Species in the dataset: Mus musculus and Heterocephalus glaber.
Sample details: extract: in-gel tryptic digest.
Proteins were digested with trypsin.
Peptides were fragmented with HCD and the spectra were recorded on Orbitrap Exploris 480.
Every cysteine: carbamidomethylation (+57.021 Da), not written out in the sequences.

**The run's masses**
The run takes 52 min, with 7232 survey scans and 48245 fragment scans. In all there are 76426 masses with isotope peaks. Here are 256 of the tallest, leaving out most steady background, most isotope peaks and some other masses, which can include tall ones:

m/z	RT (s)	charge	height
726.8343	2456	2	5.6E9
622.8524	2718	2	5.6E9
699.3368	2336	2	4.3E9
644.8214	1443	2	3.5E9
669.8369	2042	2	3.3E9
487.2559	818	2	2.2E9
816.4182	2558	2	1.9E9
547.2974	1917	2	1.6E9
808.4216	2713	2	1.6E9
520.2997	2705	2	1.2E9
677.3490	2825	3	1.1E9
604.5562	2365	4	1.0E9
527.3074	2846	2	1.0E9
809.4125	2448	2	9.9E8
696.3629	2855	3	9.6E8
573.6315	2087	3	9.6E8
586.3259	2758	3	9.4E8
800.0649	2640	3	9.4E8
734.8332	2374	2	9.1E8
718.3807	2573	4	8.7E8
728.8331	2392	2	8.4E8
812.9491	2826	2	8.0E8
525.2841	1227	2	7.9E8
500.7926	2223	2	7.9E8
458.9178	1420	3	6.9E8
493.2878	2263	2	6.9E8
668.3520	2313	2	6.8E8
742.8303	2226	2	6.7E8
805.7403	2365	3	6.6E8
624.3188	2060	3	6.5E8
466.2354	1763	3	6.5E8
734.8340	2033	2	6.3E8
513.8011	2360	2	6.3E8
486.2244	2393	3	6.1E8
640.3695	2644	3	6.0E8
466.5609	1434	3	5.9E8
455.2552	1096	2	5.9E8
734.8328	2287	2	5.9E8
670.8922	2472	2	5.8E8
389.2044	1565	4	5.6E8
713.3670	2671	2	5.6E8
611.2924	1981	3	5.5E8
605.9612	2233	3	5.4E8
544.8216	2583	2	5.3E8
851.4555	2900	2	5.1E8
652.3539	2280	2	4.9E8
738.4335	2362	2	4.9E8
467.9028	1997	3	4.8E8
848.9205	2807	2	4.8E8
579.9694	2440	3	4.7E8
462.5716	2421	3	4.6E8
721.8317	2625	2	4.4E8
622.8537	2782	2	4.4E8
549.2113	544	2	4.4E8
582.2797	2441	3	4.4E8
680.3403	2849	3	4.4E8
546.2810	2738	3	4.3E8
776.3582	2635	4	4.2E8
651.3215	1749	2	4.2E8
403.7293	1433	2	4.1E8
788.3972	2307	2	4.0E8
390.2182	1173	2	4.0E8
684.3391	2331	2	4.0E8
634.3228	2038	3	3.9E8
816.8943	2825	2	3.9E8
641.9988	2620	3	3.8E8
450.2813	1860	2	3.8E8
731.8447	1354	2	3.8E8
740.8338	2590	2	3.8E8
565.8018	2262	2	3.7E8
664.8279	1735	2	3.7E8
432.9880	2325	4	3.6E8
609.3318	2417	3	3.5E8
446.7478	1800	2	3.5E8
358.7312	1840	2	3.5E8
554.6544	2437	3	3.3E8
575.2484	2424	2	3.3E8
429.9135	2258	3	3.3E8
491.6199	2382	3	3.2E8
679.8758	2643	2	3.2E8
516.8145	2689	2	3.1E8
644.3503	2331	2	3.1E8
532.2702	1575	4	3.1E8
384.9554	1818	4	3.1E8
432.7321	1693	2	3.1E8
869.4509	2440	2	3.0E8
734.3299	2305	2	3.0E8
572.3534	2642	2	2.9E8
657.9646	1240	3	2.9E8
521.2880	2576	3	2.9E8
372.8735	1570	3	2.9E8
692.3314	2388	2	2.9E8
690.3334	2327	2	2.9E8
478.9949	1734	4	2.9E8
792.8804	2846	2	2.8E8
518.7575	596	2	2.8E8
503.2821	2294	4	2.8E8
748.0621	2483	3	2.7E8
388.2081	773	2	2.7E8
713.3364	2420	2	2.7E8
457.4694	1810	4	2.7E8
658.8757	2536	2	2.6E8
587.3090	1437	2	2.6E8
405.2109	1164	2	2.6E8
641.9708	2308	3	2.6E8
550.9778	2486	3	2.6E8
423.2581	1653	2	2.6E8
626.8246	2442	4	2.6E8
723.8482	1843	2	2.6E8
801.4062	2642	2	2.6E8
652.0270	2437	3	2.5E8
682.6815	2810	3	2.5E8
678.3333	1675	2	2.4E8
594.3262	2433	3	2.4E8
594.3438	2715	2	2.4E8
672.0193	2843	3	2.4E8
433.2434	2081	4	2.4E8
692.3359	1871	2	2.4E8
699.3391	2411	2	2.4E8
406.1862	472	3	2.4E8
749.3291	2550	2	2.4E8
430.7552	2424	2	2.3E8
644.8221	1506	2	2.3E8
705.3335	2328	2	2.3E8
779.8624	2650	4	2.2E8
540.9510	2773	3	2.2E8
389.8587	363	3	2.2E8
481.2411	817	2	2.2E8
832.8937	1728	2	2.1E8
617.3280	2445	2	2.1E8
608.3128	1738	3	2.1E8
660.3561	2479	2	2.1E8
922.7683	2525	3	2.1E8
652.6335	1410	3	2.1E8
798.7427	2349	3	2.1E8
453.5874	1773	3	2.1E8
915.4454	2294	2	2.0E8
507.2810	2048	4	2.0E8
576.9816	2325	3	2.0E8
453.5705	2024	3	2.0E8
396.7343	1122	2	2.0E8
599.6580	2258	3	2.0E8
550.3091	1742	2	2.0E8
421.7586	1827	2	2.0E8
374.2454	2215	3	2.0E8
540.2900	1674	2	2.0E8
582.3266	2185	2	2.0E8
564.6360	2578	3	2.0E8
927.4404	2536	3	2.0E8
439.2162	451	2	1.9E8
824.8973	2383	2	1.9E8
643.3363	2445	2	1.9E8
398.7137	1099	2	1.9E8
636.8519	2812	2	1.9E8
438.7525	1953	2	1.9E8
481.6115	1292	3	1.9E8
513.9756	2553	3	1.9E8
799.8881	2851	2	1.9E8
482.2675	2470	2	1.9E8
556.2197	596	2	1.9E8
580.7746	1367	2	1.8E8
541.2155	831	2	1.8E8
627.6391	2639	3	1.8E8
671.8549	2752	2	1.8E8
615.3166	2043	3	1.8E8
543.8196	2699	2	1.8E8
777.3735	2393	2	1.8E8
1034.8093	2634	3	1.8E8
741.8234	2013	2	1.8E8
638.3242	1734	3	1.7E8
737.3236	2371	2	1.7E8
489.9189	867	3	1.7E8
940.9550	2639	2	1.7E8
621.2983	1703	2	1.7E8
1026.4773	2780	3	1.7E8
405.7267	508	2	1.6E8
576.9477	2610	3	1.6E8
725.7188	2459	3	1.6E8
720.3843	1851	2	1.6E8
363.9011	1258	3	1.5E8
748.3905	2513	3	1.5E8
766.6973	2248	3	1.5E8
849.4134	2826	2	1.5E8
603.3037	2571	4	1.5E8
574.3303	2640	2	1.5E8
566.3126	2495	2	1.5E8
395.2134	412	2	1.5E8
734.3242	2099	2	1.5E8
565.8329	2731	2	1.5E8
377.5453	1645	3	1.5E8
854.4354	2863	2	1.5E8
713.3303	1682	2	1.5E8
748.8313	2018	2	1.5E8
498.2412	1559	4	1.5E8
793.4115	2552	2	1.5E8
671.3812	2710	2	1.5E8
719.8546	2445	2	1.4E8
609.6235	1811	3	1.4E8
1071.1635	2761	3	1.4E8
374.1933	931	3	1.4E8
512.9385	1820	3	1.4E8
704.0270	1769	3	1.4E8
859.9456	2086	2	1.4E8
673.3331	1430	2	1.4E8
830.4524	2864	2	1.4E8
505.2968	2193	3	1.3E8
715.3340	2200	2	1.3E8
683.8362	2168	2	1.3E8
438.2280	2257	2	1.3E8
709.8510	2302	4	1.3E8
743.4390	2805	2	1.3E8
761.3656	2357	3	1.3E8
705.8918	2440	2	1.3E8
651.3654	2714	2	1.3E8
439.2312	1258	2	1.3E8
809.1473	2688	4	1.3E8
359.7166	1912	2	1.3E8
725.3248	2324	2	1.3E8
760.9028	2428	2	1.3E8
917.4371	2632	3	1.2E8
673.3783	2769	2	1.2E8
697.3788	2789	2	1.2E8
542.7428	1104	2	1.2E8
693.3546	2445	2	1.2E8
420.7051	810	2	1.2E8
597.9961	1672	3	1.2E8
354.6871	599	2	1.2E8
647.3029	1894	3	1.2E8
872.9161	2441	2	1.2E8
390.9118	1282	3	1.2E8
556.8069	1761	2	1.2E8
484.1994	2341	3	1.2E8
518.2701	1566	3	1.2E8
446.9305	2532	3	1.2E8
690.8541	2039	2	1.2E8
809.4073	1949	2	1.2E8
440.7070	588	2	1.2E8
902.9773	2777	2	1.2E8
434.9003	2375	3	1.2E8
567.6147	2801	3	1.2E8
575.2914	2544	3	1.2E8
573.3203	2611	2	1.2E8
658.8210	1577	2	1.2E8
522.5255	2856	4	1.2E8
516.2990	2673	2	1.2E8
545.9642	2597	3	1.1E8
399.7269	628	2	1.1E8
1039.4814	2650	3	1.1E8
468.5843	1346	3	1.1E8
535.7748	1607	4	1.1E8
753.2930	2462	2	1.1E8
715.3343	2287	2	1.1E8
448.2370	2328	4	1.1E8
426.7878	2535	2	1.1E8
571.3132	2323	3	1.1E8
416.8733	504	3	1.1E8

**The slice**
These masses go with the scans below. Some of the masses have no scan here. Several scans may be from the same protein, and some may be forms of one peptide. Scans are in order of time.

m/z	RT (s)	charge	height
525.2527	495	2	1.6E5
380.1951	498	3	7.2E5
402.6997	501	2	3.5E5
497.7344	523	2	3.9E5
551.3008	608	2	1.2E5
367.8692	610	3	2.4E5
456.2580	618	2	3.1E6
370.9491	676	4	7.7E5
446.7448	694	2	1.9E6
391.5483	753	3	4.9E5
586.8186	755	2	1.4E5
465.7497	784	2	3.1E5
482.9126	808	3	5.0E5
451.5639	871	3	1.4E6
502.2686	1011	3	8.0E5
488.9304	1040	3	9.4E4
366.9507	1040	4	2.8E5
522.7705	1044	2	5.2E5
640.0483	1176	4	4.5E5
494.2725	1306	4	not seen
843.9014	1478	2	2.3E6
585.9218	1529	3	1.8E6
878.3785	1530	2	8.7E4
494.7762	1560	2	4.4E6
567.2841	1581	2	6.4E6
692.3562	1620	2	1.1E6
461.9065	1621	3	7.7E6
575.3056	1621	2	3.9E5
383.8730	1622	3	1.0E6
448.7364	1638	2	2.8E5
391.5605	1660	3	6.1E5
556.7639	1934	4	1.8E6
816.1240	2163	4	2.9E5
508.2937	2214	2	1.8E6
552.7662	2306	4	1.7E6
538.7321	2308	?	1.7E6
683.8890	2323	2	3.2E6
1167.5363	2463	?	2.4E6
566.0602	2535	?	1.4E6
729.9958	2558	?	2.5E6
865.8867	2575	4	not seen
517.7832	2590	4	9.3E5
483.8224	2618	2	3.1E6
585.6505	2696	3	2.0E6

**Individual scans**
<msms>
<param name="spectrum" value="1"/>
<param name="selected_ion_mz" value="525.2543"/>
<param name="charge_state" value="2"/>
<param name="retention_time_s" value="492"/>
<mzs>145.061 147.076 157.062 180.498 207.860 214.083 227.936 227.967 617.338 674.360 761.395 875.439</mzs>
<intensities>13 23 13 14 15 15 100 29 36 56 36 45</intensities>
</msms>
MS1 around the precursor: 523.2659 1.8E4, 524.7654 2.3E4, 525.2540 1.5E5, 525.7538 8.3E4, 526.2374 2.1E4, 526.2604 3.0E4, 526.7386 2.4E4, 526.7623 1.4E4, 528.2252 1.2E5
Sequence: SSGGSGGGAVSAR (90%)
Explained peaks: y7 at 617.338, y8 at 674.360, y9 at 761.395, y11 at 875.439, b2-H2O at 157.062, b3-H2O at 214.083, a2 at 147.076, internal SG at 145.061

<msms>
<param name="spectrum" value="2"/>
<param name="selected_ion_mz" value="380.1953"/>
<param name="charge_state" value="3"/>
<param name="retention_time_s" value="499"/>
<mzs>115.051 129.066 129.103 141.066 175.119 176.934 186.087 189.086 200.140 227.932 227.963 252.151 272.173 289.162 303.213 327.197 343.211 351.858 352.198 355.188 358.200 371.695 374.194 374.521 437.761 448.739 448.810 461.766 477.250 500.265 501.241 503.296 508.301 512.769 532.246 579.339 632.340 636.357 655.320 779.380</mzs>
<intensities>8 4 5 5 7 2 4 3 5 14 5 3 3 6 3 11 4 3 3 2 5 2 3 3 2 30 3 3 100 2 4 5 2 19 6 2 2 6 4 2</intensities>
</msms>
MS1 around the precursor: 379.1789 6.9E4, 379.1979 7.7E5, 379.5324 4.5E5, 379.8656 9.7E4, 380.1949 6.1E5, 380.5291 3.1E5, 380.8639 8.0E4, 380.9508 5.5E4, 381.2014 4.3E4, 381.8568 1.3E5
Sequence: GGAGGGEGPRPAR (99%)
Explained peaks: y1 at 175.119, y3 at 343.211, y6^2 at 327.197, y9^2 at 448.739, y10^2 at 477.250, y11^2 at 512.769, b2 at 115.051, b3 at 186.087, y5-NH3 at 579.339, y6-NH3 at 636.357, parent-H2O^3 at 374.194, parent-NH3^3 at 374.521, internal GA at 129.066

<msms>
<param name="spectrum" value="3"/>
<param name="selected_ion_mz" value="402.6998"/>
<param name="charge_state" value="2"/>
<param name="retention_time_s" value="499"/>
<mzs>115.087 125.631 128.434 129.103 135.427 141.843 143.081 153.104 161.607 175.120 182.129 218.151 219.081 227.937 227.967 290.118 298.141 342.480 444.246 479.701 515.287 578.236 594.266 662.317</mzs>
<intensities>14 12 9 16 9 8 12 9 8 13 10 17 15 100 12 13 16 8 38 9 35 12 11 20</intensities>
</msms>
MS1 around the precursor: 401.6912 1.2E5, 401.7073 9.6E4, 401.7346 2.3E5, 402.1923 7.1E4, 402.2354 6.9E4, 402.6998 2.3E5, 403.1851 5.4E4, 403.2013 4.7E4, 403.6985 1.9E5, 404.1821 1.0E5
Sequence: AAM(ox)APEAK (99%)
Explained peaks: y2 at 218.151, y4 at 444.246, y5 at 515.287, y6 at 662.317, b2 at 143.081, b3 at 290.118, y1-H2O at 129.103, a2 at 115.087, internal APE at 298.141

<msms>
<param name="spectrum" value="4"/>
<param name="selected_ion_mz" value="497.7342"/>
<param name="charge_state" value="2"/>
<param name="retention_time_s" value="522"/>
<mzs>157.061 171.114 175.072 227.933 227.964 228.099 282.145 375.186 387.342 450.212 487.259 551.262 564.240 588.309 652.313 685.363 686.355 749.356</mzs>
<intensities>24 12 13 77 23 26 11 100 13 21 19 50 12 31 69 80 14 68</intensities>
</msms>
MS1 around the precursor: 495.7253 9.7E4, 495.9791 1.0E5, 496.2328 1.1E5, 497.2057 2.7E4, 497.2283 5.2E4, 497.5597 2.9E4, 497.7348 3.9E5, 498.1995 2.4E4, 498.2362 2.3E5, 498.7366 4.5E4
Sequence: SSAPTTGM(ox)AR (99%)
Explained peaks: y4 at 450.212, y5 at 551.262, y6 at 652.313, y7 at 749.356, y7^2 at 375.186, b2 at 175.072, y6-CH4SO at 588.309, y7-CH4SO at 685.363, b2-H2O at 157.061, b3-H2O at 228.099

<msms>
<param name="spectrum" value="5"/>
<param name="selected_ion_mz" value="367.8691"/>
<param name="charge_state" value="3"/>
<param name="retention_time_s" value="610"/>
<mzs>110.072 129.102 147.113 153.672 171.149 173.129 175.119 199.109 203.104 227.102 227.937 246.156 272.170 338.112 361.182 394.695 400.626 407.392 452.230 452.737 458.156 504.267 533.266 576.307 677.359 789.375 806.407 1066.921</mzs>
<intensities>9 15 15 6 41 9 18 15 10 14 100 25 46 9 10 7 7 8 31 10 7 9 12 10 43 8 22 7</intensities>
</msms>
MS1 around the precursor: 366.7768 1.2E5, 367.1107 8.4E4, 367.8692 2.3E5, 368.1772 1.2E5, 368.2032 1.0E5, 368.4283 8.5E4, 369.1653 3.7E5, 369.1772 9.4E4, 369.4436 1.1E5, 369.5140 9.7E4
Sequence: VVPETSKDAR (99%)
Explained peaks: y1 at 175.119, y2 at 246.156, y3 at 361.182, y5 at 576.307, y6 at 677.359, y7 at 806.407, y8^2 at 452.230, y7-NH3 at 789.375, y7-H2O^2 at 394.695, a2 at 171.149, internal PE-CO at 199.109, internal PE at 227.102

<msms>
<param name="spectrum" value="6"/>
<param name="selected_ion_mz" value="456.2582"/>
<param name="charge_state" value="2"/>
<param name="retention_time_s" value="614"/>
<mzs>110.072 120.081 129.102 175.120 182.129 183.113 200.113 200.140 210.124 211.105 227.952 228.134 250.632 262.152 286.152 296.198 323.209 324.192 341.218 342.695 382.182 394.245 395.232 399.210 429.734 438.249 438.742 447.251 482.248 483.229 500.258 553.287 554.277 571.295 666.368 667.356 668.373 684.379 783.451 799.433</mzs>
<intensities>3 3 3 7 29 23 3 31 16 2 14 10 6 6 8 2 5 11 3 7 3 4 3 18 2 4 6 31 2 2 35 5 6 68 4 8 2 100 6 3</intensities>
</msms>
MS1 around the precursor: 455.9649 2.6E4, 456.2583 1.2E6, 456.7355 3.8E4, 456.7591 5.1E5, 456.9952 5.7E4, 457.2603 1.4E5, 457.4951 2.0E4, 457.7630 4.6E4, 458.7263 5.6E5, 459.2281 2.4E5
Sequence: QVLATHSR (99%)
Explained peaks: y1 at 175.120, y2 at 262.152, y3 at 399.210, y4 at 500.258, y4^2 at 250.632, y5 at 571.295, y5^2 at 286.152, y6 at 684.379, y6^2 at 342.695, y7 at 783.451, b2 at 228.134, b3 at 341.218, y3-NH3 at 382.182, y4-H2O at 482.248, y4-NH3 at 483.229, y5-H2O at 553.287, y5-NH3 at 554.277, y6-H2O at 666.368, y6-NH3 at 667.356, b2-H2O at 210.124, b2-NH3 at 211.105, b3-H2O at 323.209, b3-NH3 at 324.192, b4-H2O at 394.245, b4-NH3 at 395.232, a2 at 200.140, parent-H2O^2 at 447.251, imm(H) at 110.072

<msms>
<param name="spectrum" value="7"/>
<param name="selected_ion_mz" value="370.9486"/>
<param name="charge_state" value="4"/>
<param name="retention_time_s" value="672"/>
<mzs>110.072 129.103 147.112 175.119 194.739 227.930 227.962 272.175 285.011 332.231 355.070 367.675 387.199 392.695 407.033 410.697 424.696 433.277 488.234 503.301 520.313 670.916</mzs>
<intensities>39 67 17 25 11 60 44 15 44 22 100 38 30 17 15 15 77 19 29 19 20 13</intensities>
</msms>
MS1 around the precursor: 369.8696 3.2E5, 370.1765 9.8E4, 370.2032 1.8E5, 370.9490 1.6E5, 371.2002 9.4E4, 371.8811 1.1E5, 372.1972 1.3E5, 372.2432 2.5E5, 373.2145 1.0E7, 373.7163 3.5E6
Sequence: HNVHVM(ox)NISTGKK (99%)
Explained peaks: y1 at 147.112, y3 at 332.231, y4 at 433.277, y5 at 520.313, b4 at 488.234, b6^2 at 367.675, b7^2 at 424.696, y1-H2O at 129.103, imm(H) at 110.072

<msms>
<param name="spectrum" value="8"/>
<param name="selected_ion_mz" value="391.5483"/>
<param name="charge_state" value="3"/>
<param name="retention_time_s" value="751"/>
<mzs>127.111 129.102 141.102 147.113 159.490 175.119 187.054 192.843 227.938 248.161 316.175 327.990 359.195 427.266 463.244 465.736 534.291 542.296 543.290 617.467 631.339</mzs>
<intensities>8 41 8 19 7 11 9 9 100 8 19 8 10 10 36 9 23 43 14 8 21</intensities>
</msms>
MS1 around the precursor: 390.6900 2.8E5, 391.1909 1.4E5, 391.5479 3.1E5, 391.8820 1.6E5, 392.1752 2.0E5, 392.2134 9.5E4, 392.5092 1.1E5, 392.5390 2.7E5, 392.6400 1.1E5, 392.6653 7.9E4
Sequence: KQGLDPASQTK (99%)
Explained peaks: y1 at 147.113, y2 at 248.161, y4 at 463.244, y5 at 534.291, y6 at 631.339, y6^2 at 316.175, b4 at 427.266, b5 at 542.296, y1-H2O at 129.102, y3-NH3 at 359.195

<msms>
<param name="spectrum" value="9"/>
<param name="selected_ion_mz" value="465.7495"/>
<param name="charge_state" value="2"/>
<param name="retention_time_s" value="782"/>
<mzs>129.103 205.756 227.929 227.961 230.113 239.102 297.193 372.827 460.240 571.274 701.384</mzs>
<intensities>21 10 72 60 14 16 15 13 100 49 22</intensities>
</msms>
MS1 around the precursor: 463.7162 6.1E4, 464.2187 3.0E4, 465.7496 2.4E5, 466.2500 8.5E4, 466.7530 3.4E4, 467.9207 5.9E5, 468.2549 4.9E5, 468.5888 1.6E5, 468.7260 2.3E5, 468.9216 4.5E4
Sequence: AGTLQPSEK (90%)
Explained peaks: y4 at 460.240, y6 at 701.384, b3 at 230.113, y1-H2O at 129.103, y5-NH3 at 571.274

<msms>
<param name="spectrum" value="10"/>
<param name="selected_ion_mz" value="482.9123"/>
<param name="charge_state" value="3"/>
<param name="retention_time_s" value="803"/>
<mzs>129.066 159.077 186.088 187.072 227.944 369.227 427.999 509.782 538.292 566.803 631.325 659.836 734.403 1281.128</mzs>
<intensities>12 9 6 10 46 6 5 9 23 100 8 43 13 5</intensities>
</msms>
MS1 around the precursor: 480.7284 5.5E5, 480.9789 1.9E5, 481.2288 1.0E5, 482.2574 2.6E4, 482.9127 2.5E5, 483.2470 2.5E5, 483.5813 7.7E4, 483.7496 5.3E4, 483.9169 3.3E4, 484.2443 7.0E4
Sequence: GAGEGGGARPNPGPPR (90%)
Explained peaks: y3 at 369.227, y7 at 734.403, y10^2 at 509.782, y11^2 at 538.292, y12^2 at 566.803, y13^2 at 631.325, y14^2 at 659.836, b2 at 129.066, b3 at 186.088, internal GE-CO at 159.077, internal GE at 187.072

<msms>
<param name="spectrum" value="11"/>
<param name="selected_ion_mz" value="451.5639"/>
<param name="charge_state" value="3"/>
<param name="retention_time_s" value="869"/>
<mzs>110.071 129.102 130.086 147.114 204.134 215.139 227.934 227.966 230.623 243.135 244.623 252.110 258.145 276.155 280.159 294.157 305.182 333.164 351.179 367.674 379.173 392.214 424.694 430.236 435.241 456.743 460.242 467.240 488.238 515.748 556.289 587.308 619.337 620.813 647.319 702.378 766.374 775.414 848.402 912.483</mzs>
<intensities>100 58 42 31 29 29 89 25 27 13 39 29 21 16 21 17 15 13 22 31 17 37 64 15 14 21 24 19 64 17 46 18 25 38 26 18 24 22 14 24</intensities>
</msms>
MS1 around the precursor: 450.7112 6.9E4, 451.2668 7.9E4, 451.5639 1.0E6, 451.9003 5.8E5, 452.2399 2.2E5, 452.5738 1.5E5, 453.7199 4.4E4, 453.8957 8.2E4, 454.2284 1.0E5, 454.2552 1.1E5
Against scan 7, this peptide measures about 128.10 Da lighter. The peaks in common include scan 7's b4, b6^2, b7^2 and y1. Shifted by that mass: scan 7's y3 to 204.134 (y2 here), y4 to 305.182 (y3 here), y5 to 392.214 (y4 here).
Sequence: HNVHVM(ox)NISTGK (99%)
Explained peaks: y1 at 147.114, y2 at 204.134, y3 at 305.182, y4 at 392.214, y6 at 619.337, y7 at 766.374, b2 at 252.110, b3 at 351.179, b4 at 488.238, b4^2 at 244.623, b5 at 587.308, b5^2 at 294.157, b6^2 at 367.674, b7^2 at 424.694, y1-H2O at 129.102, y1-NH3 at 130.086, y7-CH4SO at 702.378, b3-H2O at 333.164, b9-H2O^2 at 515.748, a4 at 460.242, imm(H) at 110.071

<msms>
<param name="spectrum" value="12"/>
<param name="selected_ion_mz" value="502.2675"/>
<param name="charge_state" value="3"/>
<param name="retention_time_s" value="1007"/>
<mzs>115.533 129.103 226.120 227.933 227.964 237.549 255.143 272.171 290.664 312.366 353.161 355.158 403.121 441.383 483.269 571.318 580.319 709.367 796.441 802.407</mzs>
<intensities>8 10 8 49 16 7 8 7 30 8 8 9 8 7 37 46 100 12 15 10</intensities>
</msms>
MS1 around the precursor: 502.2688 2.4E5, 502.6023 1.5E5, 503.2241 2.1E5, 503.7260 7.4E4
Sequence: KLQGGSPQEPPNPR (90%)
Explained peaks: y2 at 272.171, y4 at 483.269, y5 at 580.319, y5^2 at 290.664, y6 at 709.367, b6 at 571.318, b8 at 796.441, y2-NH3 at 255.143, internal PQ at 226.120

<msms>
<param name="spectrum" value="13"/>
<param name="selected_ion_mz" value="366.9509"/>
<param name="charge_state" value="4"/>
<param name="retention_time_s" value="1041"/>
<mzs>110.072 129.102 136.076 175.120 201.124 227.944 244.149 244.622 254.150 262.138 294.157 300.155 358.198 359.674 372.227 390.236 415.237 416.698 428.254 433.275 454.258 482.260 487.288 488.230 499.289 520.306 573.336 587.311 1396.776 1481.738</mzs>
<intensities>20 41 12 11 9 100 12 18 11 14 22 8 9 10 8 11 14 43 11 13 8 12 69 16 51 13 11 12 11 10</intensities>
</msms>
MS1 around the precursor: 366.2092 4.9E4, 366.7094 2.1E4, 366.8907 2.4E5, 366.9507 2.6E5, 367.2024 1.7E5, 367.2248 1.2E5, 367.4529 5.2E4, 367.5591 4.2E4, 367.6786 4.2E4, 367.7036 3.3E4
Compared with scan 7, this peptide measures about 15.99 Da lighter. Recurring here: scan 7's b4, y4 and y5. Shifted by that mass, divided by the ion's charge: that scan's b6^2 to 359.674, b7^2 to 416.698.
Sequence: HNVHVMNISTGKK (99%)
Explained peaks: y4 at 433.275, y5 at 520.306, b4 at 488.230, b4^2 at 244.622, b5 at 587.311, b5^2 at 294.157, b6^2 at 359.674, b7^2 at 416.698, y1-H2O at 129.102, imm(H) at 110.072

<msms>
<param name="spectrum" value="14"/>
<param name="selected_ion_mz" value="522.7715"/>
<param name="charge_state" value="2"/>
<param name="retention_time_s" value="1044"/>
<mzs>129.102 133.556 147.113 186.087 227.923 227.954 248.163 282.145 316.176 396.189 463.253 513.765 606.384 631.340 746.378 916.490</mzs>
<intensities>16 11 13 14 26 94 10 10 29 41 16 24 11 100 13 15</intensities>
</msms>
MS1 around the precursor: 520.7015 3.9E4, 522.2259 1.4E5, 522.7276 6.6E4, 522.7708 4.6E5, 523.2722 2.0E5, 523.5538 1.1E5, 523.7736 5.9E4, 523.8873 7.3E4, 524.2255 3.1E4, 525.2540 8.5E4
Compared with scan 8, the neutral mass is about 128.09 Da lighter. The peaks in common include scan 8's y1, y2, y4, y6 and y6^2.
Sequence: QGLDPASQTK (99%)
Explained peaks: y1 at 147.113, y2 at 248.163, y4 at 463.253, y6 at 631.340, y6^2 at 316.176, y7 at 746.378, y9 at 916.490, b2 at 186.087, y1-H2O at 129.102, b3-NH3 at 282.145, b4-H2O at 396.189, parent-H2O^2 at 513.765

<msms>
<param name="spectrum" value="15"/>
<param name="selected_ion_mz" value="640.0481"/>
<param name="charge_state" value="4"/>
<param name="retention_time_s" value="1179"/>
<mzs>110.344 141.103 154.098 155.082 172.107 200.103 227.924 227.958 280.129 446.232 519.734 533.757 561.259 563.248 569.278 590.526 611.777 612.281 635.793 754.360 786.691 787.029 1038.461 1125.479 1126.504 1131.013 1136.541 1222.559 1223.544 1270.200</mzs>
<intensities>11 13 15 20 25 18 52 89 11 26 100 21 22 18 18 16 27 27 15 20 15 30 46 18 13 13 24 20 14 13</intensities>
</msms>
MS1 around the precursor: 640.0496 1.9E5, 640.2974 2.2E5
Sequence: QAPAAADRAPEGEAPSPGDAHDSSPR (90%)
Explained peaks: y4 at 446.232, y5 at 561.259, y10 at 1038.461, y10^2 at 519.734, y11 at 1125.479, y11^2 at 563.248, y12 at 1222.559, y12^2 at 611.777, y23^2 at 1131.013, y24^3 at 786.691, b2 at 200.103, b3-NH3 at 280.129, a2 at 172.107, parent-NH3^4 at 635.793, internal PG at 155.082, y12^2 iso1 at 612.281, y24^3 iso1 at 787.029

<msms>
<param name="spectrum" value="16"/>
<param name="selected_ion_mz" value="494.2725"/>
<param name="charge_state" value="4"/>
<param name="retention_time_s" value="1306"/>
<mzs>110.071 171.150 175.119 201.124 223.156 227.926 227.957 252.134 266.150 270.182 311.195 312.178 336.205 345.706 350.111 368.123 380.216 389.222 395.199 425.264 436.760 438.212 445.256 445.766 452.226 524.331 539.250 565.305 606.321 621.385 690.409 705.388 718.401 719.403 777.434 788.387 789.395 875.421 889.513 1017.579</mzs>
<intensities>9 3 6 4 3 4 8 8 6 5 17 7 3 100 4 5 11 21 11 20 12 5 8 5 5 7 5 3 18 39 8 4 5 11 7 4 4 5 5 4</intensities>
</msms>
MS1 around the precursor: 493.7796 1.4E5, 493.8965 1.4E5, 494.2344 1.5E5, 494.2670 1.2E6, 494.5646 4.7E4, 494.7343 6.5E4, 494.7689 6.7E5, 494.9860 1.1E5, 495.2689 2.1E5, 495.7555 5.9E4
Sequence: no reliable match

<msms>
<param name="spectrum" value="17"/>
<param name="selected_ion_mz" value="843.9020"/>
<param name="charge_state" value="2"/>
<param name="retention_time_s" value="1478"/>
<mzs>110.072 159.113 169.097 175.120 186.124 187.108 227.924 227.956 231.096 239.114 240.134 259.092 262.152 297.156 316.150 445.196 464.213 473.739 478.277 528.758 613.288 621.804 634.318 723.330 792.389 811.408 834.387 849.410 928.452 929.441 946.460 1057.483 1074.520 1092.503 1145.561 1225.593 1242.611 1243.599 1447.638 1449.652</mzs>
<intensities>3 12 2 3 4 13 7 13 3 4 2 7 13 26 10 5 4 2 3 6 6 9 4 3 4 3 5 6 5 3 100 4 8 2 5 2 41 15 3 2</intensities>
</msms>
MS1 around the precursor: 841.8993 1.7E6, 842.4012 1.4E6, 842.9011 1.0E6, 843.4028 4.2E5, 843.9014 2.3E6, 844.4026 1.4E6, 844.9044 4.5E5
Sequence: SVEEPAQPGGTGLSDSR (99%)
Explained peaks: y1 at 175.120, y2 at 262.152, y4 at 464.213, y6 at 634.318, y8 at 792.389, y9 at 849.410, y10 at 946.460, y10^2 at 473.739, y11 at 1074.520, y12 at 1145.561, y13 at 1242.611, y13^2 at 621.804, b2 at 187.108, b3 at 316.150, b4 at 445.196, b6 at 613.288, y10-H2O at 928.452, y10-NH3 at 929.441, y11-NH3 at 1057.483, y11-H2O^2 at 528.758, y13-NH3 at 1225.593, b2-H2O at 169.097, b7-H2O at 723.330, b12-H2O at 1092.503, a2 at 159.113, internal EE at 259.092, internal PAQ at 297.156

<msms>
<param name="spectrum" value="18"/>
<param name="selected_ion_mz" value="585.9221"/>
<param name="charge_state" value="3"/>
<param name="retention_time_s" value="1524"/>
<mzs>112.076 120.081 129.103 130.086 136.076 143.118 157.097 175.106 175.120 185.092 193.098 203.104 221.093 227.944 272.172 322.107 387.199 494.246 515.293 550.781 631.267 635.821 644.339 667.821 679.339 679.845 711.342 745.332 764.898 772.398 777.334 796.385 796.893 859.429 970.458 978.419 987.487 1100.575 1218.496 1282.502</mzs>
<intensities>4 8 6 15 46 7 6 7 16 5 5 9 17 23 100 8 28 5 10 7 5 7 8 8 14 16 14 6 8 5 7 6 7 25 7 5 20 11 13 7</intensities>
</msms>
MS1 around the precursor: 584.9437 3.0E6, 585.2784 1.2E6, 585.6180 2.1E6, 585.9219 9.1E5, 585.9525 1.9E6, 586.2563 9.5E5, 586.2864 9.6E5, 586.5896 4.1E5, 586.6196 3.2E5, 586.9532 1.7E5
Sequence: TTLDRM(ox)EDFEDDPR (90%)
Explained peaks: y1 at 175.120, y2 at 272.172, y3 at 387.199, y5 at 631.267, y12^2 at 777.334, b2 at 203.104, b8 at 978.419, y12-CH4SO^2 at 745.332, b2-H2O at 185.092, a2 at 175.106, imm(F) at 120.081
Looks chimeric with: YGISSM(ox)IQSQEKPDR, 3+, precursor 585.62. Ions: b2 at 221.093, y4 at 515.293, y5 at 644.339, y6 at 772.398, y7 at 859.429, y8 at 987.487, y9 at 1100.575

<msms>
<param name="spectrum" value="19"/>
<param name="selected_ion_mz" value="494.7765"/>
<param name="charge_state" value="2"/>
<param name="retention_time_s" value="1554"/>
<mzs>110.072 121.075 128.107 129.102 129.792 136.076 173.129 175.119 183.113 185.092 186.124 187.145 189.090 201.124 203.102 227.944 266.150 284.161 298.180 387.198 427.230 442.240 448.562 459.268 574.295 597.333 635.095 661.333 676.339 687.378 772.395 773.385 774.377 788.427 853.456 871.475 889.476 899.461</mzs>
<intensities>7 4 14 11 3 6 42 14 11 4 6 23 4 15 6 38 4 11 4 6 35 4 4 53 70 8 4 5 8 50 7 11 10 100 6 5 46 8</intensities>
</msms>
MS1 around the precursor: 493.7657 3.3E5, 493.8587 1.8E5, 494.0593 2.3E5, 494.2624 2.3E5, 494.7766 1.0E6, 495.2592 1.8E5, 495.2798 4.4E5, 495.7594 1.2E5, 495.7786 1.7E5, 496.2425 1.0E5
Sequence: VTTLDNGLR (99%)
Explained peaks: y1 at 175.119, y4 at 459.268, y5 at 574.295, y6 at 687.378, y7 at 788.427, y8 at 889.476, b2 at 201.124, y4-NH3 at 442.240, b2-H2O at 183.113, b3-H2O at 284.161, a2 at 173.129, internal TT-H2O at 185.092, internal TT at 203.102

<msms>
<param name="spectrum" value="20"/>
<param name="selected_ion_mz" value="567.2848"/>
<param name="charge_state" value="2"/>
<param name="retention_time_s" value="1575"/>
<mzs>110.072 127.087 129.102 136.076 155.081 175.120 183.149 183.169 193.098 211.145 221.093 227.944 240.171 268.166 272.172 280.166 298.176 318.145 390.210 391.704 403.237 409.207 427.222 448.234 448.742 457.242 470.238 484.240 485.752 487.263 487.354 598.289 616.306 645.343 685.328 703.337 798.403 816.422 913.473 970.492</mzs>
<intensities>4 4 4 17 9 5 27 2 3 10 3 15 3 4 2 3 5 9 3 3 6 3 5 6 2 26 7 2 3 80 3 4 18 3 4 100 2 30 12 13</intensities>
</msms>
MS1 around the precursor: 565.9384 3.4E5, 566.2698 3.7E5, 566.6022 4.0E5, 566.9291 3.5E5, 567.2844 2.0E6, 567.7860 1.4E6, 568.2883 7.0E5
Sequence: YGPLSEPGSAR (99%)
Explained peaks: y1 at 175.120, y4 at 390.210, y5 at 487.263, y6 at 616.306, y7 at 703.337, y8 at 816.422, y9 at 913.473, y9^2 at 457.242, y10 at 970.492, y10^2 at 485.752, b2 at 221.093, b3 at 318.145, y5-NH3 at 470.238, y6-H2O at 598.289, y7-H2O at 685.328, y9-H2O^2 at 448.234, a2 at 193.098, internal GP-CO at 127.087, internal GP at 155.081, internal PL-CO at 183.149, internal PL at 211.145, internal GPL at 268.166, internal PLS-H2O at 280.166, internal PLS at 298.176, internal PLSE at 427.222, imm(Y) at 136.076

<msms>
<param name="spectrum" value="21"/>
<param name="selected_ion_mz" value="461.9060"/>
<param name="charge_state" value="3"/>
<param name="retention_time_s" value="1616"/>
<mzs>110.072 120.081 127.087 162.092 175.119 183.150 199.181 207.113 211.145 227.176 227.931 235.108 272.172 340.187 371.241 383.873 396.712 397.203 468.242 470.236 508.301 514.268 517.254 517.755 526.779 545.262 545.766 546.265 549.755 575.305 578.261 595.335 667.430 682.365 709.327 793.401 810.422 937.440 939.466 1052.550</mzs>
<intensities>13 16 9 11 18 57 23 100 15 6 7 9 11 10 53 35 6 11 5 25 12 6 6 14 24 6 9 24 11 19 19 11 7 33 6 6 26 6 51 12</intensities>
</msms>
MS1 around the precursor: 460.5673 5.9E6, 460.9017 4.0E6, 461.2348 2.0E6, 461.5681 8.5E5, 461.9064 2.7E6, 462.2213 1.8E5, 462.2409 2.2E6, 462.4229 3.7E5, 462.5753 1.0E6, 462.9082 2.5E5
Sequence: SFPIEQSSHPVR (99%)
Explained peaks: y1 at 175.119, y3 at 371.241, y4 at 508.301, y5 at 595.335, y6 at 682.365, y7 at 810.422, y8 at 939.466, y8^2 at 470.236, y9 at 1052.550, y9^2 at 526.779, y10^2 at 575.305, y10^3 at 383.873, b2 at 235.108, y7-NH3 at 793.401, y7-H2O^2 at 396.712, y7-NH3^2 at 397.203, a2 at 207.113, internal PI-CO at 183.150, internal PI at 211.145, internal PIE at 340.187, imm(H) at 110.072, imm(F) at 120.081

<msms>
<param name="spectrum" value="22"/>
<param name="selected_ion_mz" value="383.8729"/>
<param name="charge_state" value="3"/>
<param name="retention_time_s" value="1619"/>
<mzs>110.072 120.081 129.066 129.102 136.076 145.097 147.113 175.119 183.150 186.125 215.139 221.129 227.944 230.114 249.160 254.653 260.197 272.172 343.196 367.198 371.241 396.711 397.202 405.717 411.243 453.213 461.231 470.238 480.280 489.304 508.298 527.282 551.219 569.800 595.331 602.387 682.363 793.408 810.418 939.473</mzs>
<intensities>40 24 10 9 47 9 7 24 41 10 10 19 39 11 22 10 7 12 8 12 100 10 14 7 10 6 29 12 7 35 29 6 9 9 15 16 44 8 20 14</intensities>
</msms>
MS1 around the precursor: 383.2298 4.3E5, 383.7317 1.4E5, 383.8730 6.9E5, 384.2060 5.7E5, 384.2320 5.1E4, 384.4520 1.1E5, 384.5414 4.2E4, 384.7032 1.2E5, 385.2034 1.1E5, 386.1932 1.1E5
Relative to scan 21, the neutral mass is about 234.10 Da lighter. The two peak together, so the shorter may have broken off the longer in the ion source. Shared peaks include that scan's y1, y3, y4, y5, y6, y7, y8 and y8^2.
Sequence: PIEQSSHPVR (99%)
Explained peaks: y1 at 175.119, y3 at 371.241, y3^2 at 186.125, y4 at 508.298, y4^2 at 254.653, y5 at 595.331, y6 at 682.363, y7 at 810.418, y7^2 at 405.717, y8 at 939.473, y8^2 at 470.238, y7-H2O^2 at 396.711, y7-NH3^2 at 397.202, y8-H2O^2 at 461.231, a2 at 183.150, imm(H) at 110.072

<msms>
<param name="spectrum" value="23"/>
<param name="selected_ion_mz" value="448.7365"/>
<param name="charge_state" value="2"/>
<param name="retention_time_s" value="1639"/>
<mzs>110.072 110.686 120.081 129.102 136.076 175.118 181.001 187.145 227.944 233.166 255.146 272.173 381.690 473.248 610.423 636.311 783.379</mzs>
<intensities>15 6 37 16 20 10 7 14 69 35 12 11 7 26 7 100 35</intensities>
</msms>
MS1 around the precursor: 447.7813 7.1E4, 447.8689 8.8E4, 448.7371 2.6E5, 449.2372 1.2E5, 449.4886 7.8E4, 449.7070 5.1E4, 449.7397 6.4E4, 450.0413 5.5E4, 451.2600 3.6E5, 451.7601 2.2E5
Sequence: LFYSNPR (95%)
Explained peaks: y1 at 175.118, y2 at 272.173, y4 at 473.248, y5 at 636.311, y6 at 783.379, y2-NH3 at 255.146, a2 at 233.166, imm(F) at 120.081, imm(Y) at 136.076

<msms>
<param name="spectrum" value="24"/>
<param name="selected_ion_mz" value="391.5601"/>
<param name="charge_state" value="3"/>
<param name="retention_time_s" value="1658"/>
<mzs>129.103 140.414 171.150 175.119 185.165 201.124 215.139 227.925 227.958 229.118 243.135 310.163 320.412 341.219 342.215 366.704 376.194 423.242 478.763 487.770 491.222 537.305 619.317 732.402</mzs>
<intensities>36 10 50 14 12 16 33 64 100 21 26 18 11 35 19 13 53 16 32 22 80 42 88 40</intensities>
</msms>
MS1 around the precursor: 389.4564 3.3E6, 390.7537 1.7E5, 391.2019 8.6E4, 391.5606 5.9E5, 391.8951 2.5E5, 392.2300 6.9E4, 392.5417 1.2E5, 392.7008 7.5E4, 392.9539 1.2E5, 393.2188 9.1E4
Sequence: VVELLKDGSGR (99%)
Explained peaks: y1 at 175.119, y4 at 376.194, y5 at 491.222, y6 at 619.317, y6^2 at 310.163, y7 at 732.402, y7^2 at 366.704, y8^2 at 423.242, y9^2 at 487.770, y10^2 at 537.305, y9-H2O^2 at 478.763, a2 at 171.150, internal VE-CO at 201.124, internal EL-CO at 215.139, internal VE at 229.118, internal EL at 243.135

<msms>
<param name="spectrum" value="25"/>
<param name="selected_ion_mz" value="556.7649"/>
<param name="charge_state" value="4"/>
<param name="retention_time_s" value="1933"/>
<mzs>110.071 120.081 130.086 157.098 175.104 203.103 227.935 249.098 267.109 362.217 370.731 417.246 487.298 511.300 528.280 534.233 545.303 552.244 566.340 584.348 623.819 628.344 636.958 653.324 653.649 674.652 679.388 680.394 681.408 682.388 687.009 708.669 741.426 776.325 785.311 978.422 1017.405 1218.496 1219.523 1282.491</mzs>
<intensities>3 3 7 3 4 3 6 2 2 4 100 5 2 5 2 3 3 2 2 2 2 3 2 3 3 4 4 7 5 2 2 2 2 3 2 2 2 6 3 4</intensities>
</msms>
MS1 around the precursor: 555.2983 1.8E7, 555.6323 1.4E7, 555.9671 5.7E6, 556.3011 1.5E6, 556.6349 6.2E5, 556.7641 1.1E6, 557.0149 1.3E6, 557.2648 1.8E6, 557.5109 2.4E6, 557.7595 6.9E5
Sequence: TTLDRM(ox)EDFEDDPRALGAR (90%)
Explained peaks: y5 at 487.298, y7^2 at 370.731, y11^2 at 623.819, y16^3 at 636.958, y17^3 at 674.652, b2 at 203.103, b8 at 978.422, y7-NH3^2 at 362.217, internal PRALGA at 566.340, imm(F) at 120.081

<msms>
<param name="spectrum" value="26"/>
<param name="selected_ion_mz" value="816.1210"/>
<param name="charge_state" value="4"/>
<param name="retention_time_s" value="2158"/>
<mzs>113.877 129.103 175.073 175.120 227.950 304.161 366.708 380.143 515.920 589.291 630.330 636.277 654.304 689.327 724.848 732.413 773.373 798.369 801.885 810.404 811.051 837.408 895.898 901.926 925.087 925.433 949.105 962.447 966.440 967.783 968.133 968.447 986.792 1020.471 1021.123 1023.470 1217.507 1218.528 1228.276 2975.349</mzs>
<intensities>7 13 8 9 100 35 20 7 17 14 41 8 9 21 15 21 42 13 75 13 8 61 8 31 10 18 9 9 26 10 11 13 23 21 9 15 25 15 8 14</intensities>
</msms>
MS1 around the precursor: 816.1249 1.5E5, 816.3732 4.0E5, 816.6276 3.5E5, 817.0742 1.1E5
Sequence: DSTGGAGPRSESDLEEAGPAAEWSGDGSGSLRR (90%)
Explained peaks: y1 at 175.120, y7 at 732.413, y7^2 at 366.708, y11^2 at 589.291, y13^2 at 689.327, y14^2 at 724.848, y15^2 at 773.373, y15^3 at 515.920, y16^2 at 801.885, y17^2 at 837.408, y18^2 at 901.926, y19^2 at 966.440, y27^3 at 925.087, y29^3 at 967.783, y30^3 at 986.792, y31^3 at 1020.471, b13 at 1217.507, a2 at 175.073

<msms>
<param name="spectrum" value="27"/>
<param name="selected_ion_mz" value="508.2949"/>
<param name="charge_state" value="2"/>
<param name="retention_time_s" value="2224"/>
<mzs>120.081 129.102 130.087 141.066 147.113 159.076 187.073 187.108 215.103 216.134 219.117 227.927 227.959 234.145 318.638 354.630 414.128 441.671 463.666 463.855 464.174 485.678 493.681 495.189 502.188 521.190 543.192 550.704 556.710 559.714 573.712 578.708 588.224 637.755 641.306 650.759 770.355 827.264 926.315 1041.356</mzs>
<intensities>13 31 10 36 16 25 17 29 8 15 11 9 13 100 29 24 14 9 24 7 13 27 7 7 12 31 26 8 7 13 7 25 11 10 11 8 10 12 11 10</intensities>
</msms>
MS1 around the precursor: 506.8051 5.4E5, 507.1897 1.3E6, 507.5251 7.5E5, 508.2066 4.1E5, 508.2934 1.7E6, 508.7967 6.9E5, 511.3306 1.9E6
Sequence: not identified

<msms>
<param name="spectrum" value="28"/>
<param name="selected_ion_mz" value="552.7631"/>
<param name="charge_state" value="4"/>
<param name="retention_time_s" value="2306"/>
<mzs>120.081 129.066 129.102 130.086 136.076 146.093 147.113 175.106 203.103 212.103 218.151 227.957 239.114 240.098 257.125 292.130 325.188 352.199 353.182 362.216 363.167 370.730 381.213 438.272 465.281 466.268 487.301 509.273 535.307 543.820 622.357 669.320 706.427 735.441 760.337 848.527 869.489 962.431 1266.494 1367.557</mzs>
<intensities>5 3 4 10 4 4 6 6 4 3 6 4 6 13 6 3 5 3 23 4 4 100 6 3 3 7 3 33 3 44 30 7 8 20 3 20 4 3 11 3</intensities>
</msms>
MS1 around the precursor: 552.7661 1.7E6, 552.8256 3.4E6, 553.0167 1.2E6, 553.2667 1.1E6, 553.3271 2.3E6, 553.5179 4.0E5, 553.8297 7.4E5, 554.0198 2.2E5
Relative to scan 25, the neutral mass is about 16.01 Da lighter. The peaks in common include that scan's b2, y5 and y7^2. Moved by the same mass, divided by the ion's charge: scan 25's b8 to 962.431, y17^3 to 669.320.
Sequence: TTLDRMEDFEDDPRALGAR (60%)
Explained peaks: y5 at 487.301, y7^2 at 370.730, y17^3 at 669.320, b2 at 203.103, b8 at 962.431, y7-NH3^2 at 362.216, a2 at 175.106, imm(F) at 120.081

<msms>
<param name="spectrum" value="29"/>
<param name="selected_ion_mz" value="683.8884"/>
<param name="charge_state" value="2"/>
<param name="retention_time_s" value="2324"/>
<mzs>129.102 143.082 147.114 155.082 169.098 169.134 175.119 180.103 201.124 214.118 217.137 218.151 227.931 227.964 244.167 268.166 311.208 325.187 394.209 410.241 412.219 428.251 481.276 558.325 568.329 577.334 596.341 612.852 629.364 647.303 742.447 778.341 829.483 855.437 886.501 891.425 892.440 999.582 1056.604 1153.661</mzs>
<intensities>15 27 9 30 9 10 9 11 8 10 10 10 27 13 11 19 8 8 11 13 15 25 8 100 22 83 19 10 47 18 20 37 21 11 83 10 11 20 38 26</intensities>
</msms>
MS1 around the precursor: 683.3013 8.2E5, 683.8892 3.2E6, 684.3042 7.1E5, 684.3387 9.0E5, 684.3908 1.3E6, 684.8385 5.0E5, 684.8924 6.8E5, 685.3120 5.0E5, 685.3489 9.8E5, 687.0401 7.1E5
Sequence: AAAPGLGSLAPGSVAK (99%)
Explained peaks: y1 at 147.114, y2 at 218.151, y6 at 558.325, y7 at 629.364, y8 at 742.447, y9 at 829.483, y10 at 886.501, y11 at 999.582, y12 at 1056.604, y13 at 1153.661, y13^2 at 577.334, y14^2 at 612.852, b2 at 143.082, b3 at 214.118, b6 at 481.276, y1-H2O at 129.102, y2-NH3 at 201.124, y13-H2O^2 at 568.329, internal PG at 155.082, internal AP at 169.098, internal PGL at 268.166, internal PGLG at 325.187, internal PGLGS at 412.219

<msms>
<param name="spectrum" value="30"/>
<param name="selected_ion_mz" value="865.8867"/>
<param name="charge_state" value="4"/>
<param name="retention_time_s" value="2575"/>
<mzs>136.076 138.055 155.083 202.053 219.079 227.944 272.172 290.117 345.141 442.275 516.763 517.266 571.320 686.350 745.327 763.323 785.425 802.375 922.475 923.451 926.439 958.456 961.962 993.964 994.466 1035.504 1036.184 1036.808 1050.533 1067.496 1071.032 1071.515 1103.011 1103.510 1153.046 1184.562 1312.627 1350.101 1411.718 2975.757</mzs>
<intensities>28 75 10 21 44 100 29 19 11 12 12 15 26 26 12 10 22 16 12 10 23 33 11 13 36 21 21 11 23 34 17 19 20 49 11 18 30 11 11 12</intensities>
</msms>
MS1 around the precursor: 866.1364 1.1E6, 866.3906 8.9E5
Sequence: AM(ox)AGDTSLSENYAFAGM(ox)YHVFDQHVDEAVPR (99%)
Explained peaks: y2 at 272.172, y4 at 442.275, y5 at 571.320, y6 at 686.350, y7 at 785.425, y8 at 922.475, y9 at 1050.533, y11 at 1312.627, y12 at 1411.718, y16^2 at 958.456, y17^2 at 993.964, y18^2 at 1067.496, y19^2 at 1103.011, y20^2 at 1184.562, b2 at 219.079, b3 at 290.117, b8 at 763.323, y9-H2O^2 at 516.763, y9-NH3^2 at 517.266, y16-CH4SO^2 at 926.439, y17-CH4SO^2 at 961.962, b2-CH4SO at 155.083, b8-H2O at 745.327, internal AGDT at 345.141, imm(Y) at 136.076, y19^2 iso1 at 1103.510

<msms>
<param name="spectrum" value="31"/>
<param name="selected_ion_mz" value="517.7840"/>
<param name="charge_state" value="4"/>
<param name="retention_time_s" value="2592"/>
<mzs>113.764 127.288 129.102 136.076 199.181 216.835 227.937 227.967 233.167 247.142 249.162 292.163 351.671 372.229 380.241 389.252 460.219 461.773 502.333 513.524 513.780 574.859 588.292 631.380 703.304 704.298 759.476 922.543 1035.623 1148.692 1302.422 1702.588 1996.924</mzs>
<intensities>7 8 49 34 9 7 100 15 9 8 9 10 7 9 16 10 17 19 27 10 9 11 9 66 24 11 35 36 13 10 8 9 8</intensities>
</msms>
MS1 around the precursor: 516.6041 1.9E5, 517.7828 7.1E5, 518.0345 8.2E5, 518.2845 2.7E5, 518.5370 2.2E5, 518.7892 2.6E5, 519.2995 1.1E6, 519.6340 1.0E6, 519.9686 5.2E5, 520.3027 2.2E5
Sequence: QGKYQDAEILYKEILTR (90%)
Explained peaks: y3 at 389.252, y4 at 502.333, y5 at 631.380, y6 at 759.476, y6^2 at 380.241, y7 at 922.543, y7^2 at 461.773, y8 at 1035.623, y9^2 at 574.859, y3-NH3 at 372.229, b4-NH3 at 460.219, b6-NH3 at 703.304, parent-NH3^4 at 513.524, imm(Y) at 136.076, parent-NH3^4 iso1 at 513.780

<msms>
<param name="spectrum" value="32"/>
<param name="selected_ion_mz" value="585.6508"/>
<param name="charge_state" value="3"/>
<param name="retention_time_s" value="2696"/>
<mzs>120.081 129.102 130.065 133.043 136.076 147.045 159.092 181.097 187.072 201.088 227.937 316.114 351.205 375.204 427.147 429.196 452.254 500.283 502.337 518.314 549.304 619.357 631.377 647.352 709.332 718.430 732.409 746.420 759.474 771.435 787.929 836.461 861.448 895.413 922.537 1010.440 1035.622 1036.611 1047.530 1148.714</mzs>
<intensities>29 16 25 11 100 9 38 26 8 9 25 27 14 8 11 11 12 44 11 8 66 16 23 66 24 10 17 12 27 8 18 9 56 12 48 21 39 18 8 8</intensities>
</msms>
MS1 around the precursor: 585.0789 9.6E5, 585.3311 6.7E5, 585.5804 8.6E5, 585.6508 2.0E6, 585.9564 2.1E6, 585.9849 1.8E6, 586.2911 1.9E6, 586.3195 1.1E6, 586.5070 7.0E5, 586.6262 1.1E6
Relative to scan 31, this peptide measures about 313.18 Da lighter. Recurring here: scan 31's y4, y5, y6, y7 and y8.
Sequence: YQDAEILYKEILTR (99%)
Explained peaks: y4 at 502.337, y5 at 631.377, y6 at 759.474, y7 at 922.537, y8 at 1035.622, y8^2 at 518.314, y9 at 1148.714, y12^2 at 732.409, y13-NH3^2 at 787.929, internal DAE at 316.114, internal DAEI at 429.196, imm(Y) at 136.076

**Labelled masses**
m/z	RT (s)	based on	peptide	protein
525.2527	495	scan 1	SSGGSGGGAVSAR	Amer2
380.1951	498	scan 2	GGAGGGEGPRPAR	Amer2
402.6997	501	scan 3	AAM(ox)APEAK	Amer2
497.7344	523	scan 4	SSAPTTGM(ox)AR	Amer2
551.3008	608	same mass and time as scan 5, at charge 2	VVPETSKDAR	Amer2
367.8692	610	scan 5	VVPETSKDAR	Amer2
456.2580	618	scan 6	QVLATHSR	Pmpca
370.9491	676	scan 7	HNVHVM(ox)NISTGKK	Wdr13
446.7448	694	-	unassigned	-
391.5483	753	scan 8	KQGLDPASQTK	Klc2
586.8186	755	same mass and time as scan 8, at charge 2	KQGLDPASQTK	Klc2
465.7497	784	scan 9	AGTLQPSEK	Cdkl5
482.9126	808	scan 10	GAGEGGGARPNPGPPR	Amer2
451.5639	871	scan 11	HNVHVM(ox)NISTGK	Wdr13
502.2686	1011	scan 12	KLQGGSPQEPPNPR	Klc2
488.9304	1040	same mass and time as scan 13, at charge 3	HNVHVMNISTGKK	Wdr13
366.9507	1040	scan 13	HNVHVMNISTGKK	Wdr13
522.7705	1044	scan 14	QGLDPASQTK	Klc2
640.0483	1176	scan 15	QAPAAADRAPEGEAPSPGDAHDSSPR	Amer2
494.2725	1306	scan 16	unassigned	-
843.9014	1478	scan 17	SVEEPAQPGGTGLSDSR	Klc2
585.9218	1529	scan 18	TTLDRM(ox)EDFEDDPR	Wdr13
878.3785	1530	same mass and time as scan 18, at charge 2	TTLDRM(ox)EDFEDDPR	Wdr13
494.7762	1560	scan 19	VTTLDNGLR	Pmpca
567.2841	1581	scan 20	YGPLSEPGSAR	Wdr13
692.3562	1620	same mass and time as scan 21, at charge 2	SFPIEQSSHPVR	Wdr13
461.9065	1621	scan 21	SFPIEQSSHPVR	Wdr13
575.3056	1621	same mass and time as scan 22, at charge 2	PIEQSSHPVR	Wdr13
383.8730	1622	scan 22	PIEQSSHPVR	Wdr13
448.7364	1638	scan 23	LFYSNPR	Cdkl5
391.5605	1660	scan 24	VVELLKDGSGR	Klc2
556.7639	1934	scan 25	TTLDRM(ox)EDFEDDPRALGAR	Wdr13
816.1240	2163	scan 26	DSTGGAGPRSESDLEEAGPAAEWSGDGSGSLRR	Klc2
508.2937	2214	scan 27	unassigned	-
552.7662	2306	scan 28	TTLDRMEDFEDDPRALGAR (uncertain)	Wdr13, if the peptide is right
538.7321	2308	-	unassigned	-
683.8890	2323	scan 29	AAAPGLGSLAPGSVAK	Amer2
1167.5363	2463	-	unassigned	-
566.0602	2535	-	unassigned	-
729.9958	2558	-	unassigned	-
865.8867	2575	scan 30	AM(ox)AGDTSLSENYAFAGM(ox)YHVFDQHVDEAVPR	Wdr13
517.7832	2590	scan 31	QGKYQDAEILYKEILTR	Klc2
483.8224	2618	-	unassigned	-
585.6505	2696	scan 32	YQDAEILYKEILTR	Klc2

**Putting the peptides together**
- Scans 1, 2, 3, 4, 5, 10, 15 and 29: 8 peptides of APC membrane recruitment protein 2 (Amer2, A0AAX6PMA0, Heterocephalus glaber). These scans cover residues 6-18, 95-104, 127-158, 209-221, 264-289 and 454-471 of its 658 residues.
- Scans 6 and 19: 2 peptides of Mitochondrial-processing peptidase subunit alpha (Pmpca, Q9DC61, Mus musculus). These scans cover residues 68-76 and 451-458 of its 524 residues.
- Scans 7, 11, 13, 18, 20, 21, 22, 25 and 30: 8 peptides of WD repeat-containing protein 13 (Wdr13, Q91V09, Mus musculus). These scans cover residues 66-76, 88-106, 147-177, 283-295 and 398-409 of its 485 residues. Scan 28 may belong here too.
- Scans 8, 12, 14, 17, 24, 26, 31 and 32: 8 peptides of Kinesin light chain (Klc2, A0AAX6TIR5, Heterocephalus glaber). These scans cover residues 379-395, 485-506, 515-547, 568-581 and 594-610 of its 627 residues.
- Scans 9 and 23: 2 peptides of Cyclin-dependent kinase-like 5 (Cdkl5, Q3UTQ8, Mus musculus). These scans cover residues 237-243 and 455-463 of its 938 residues.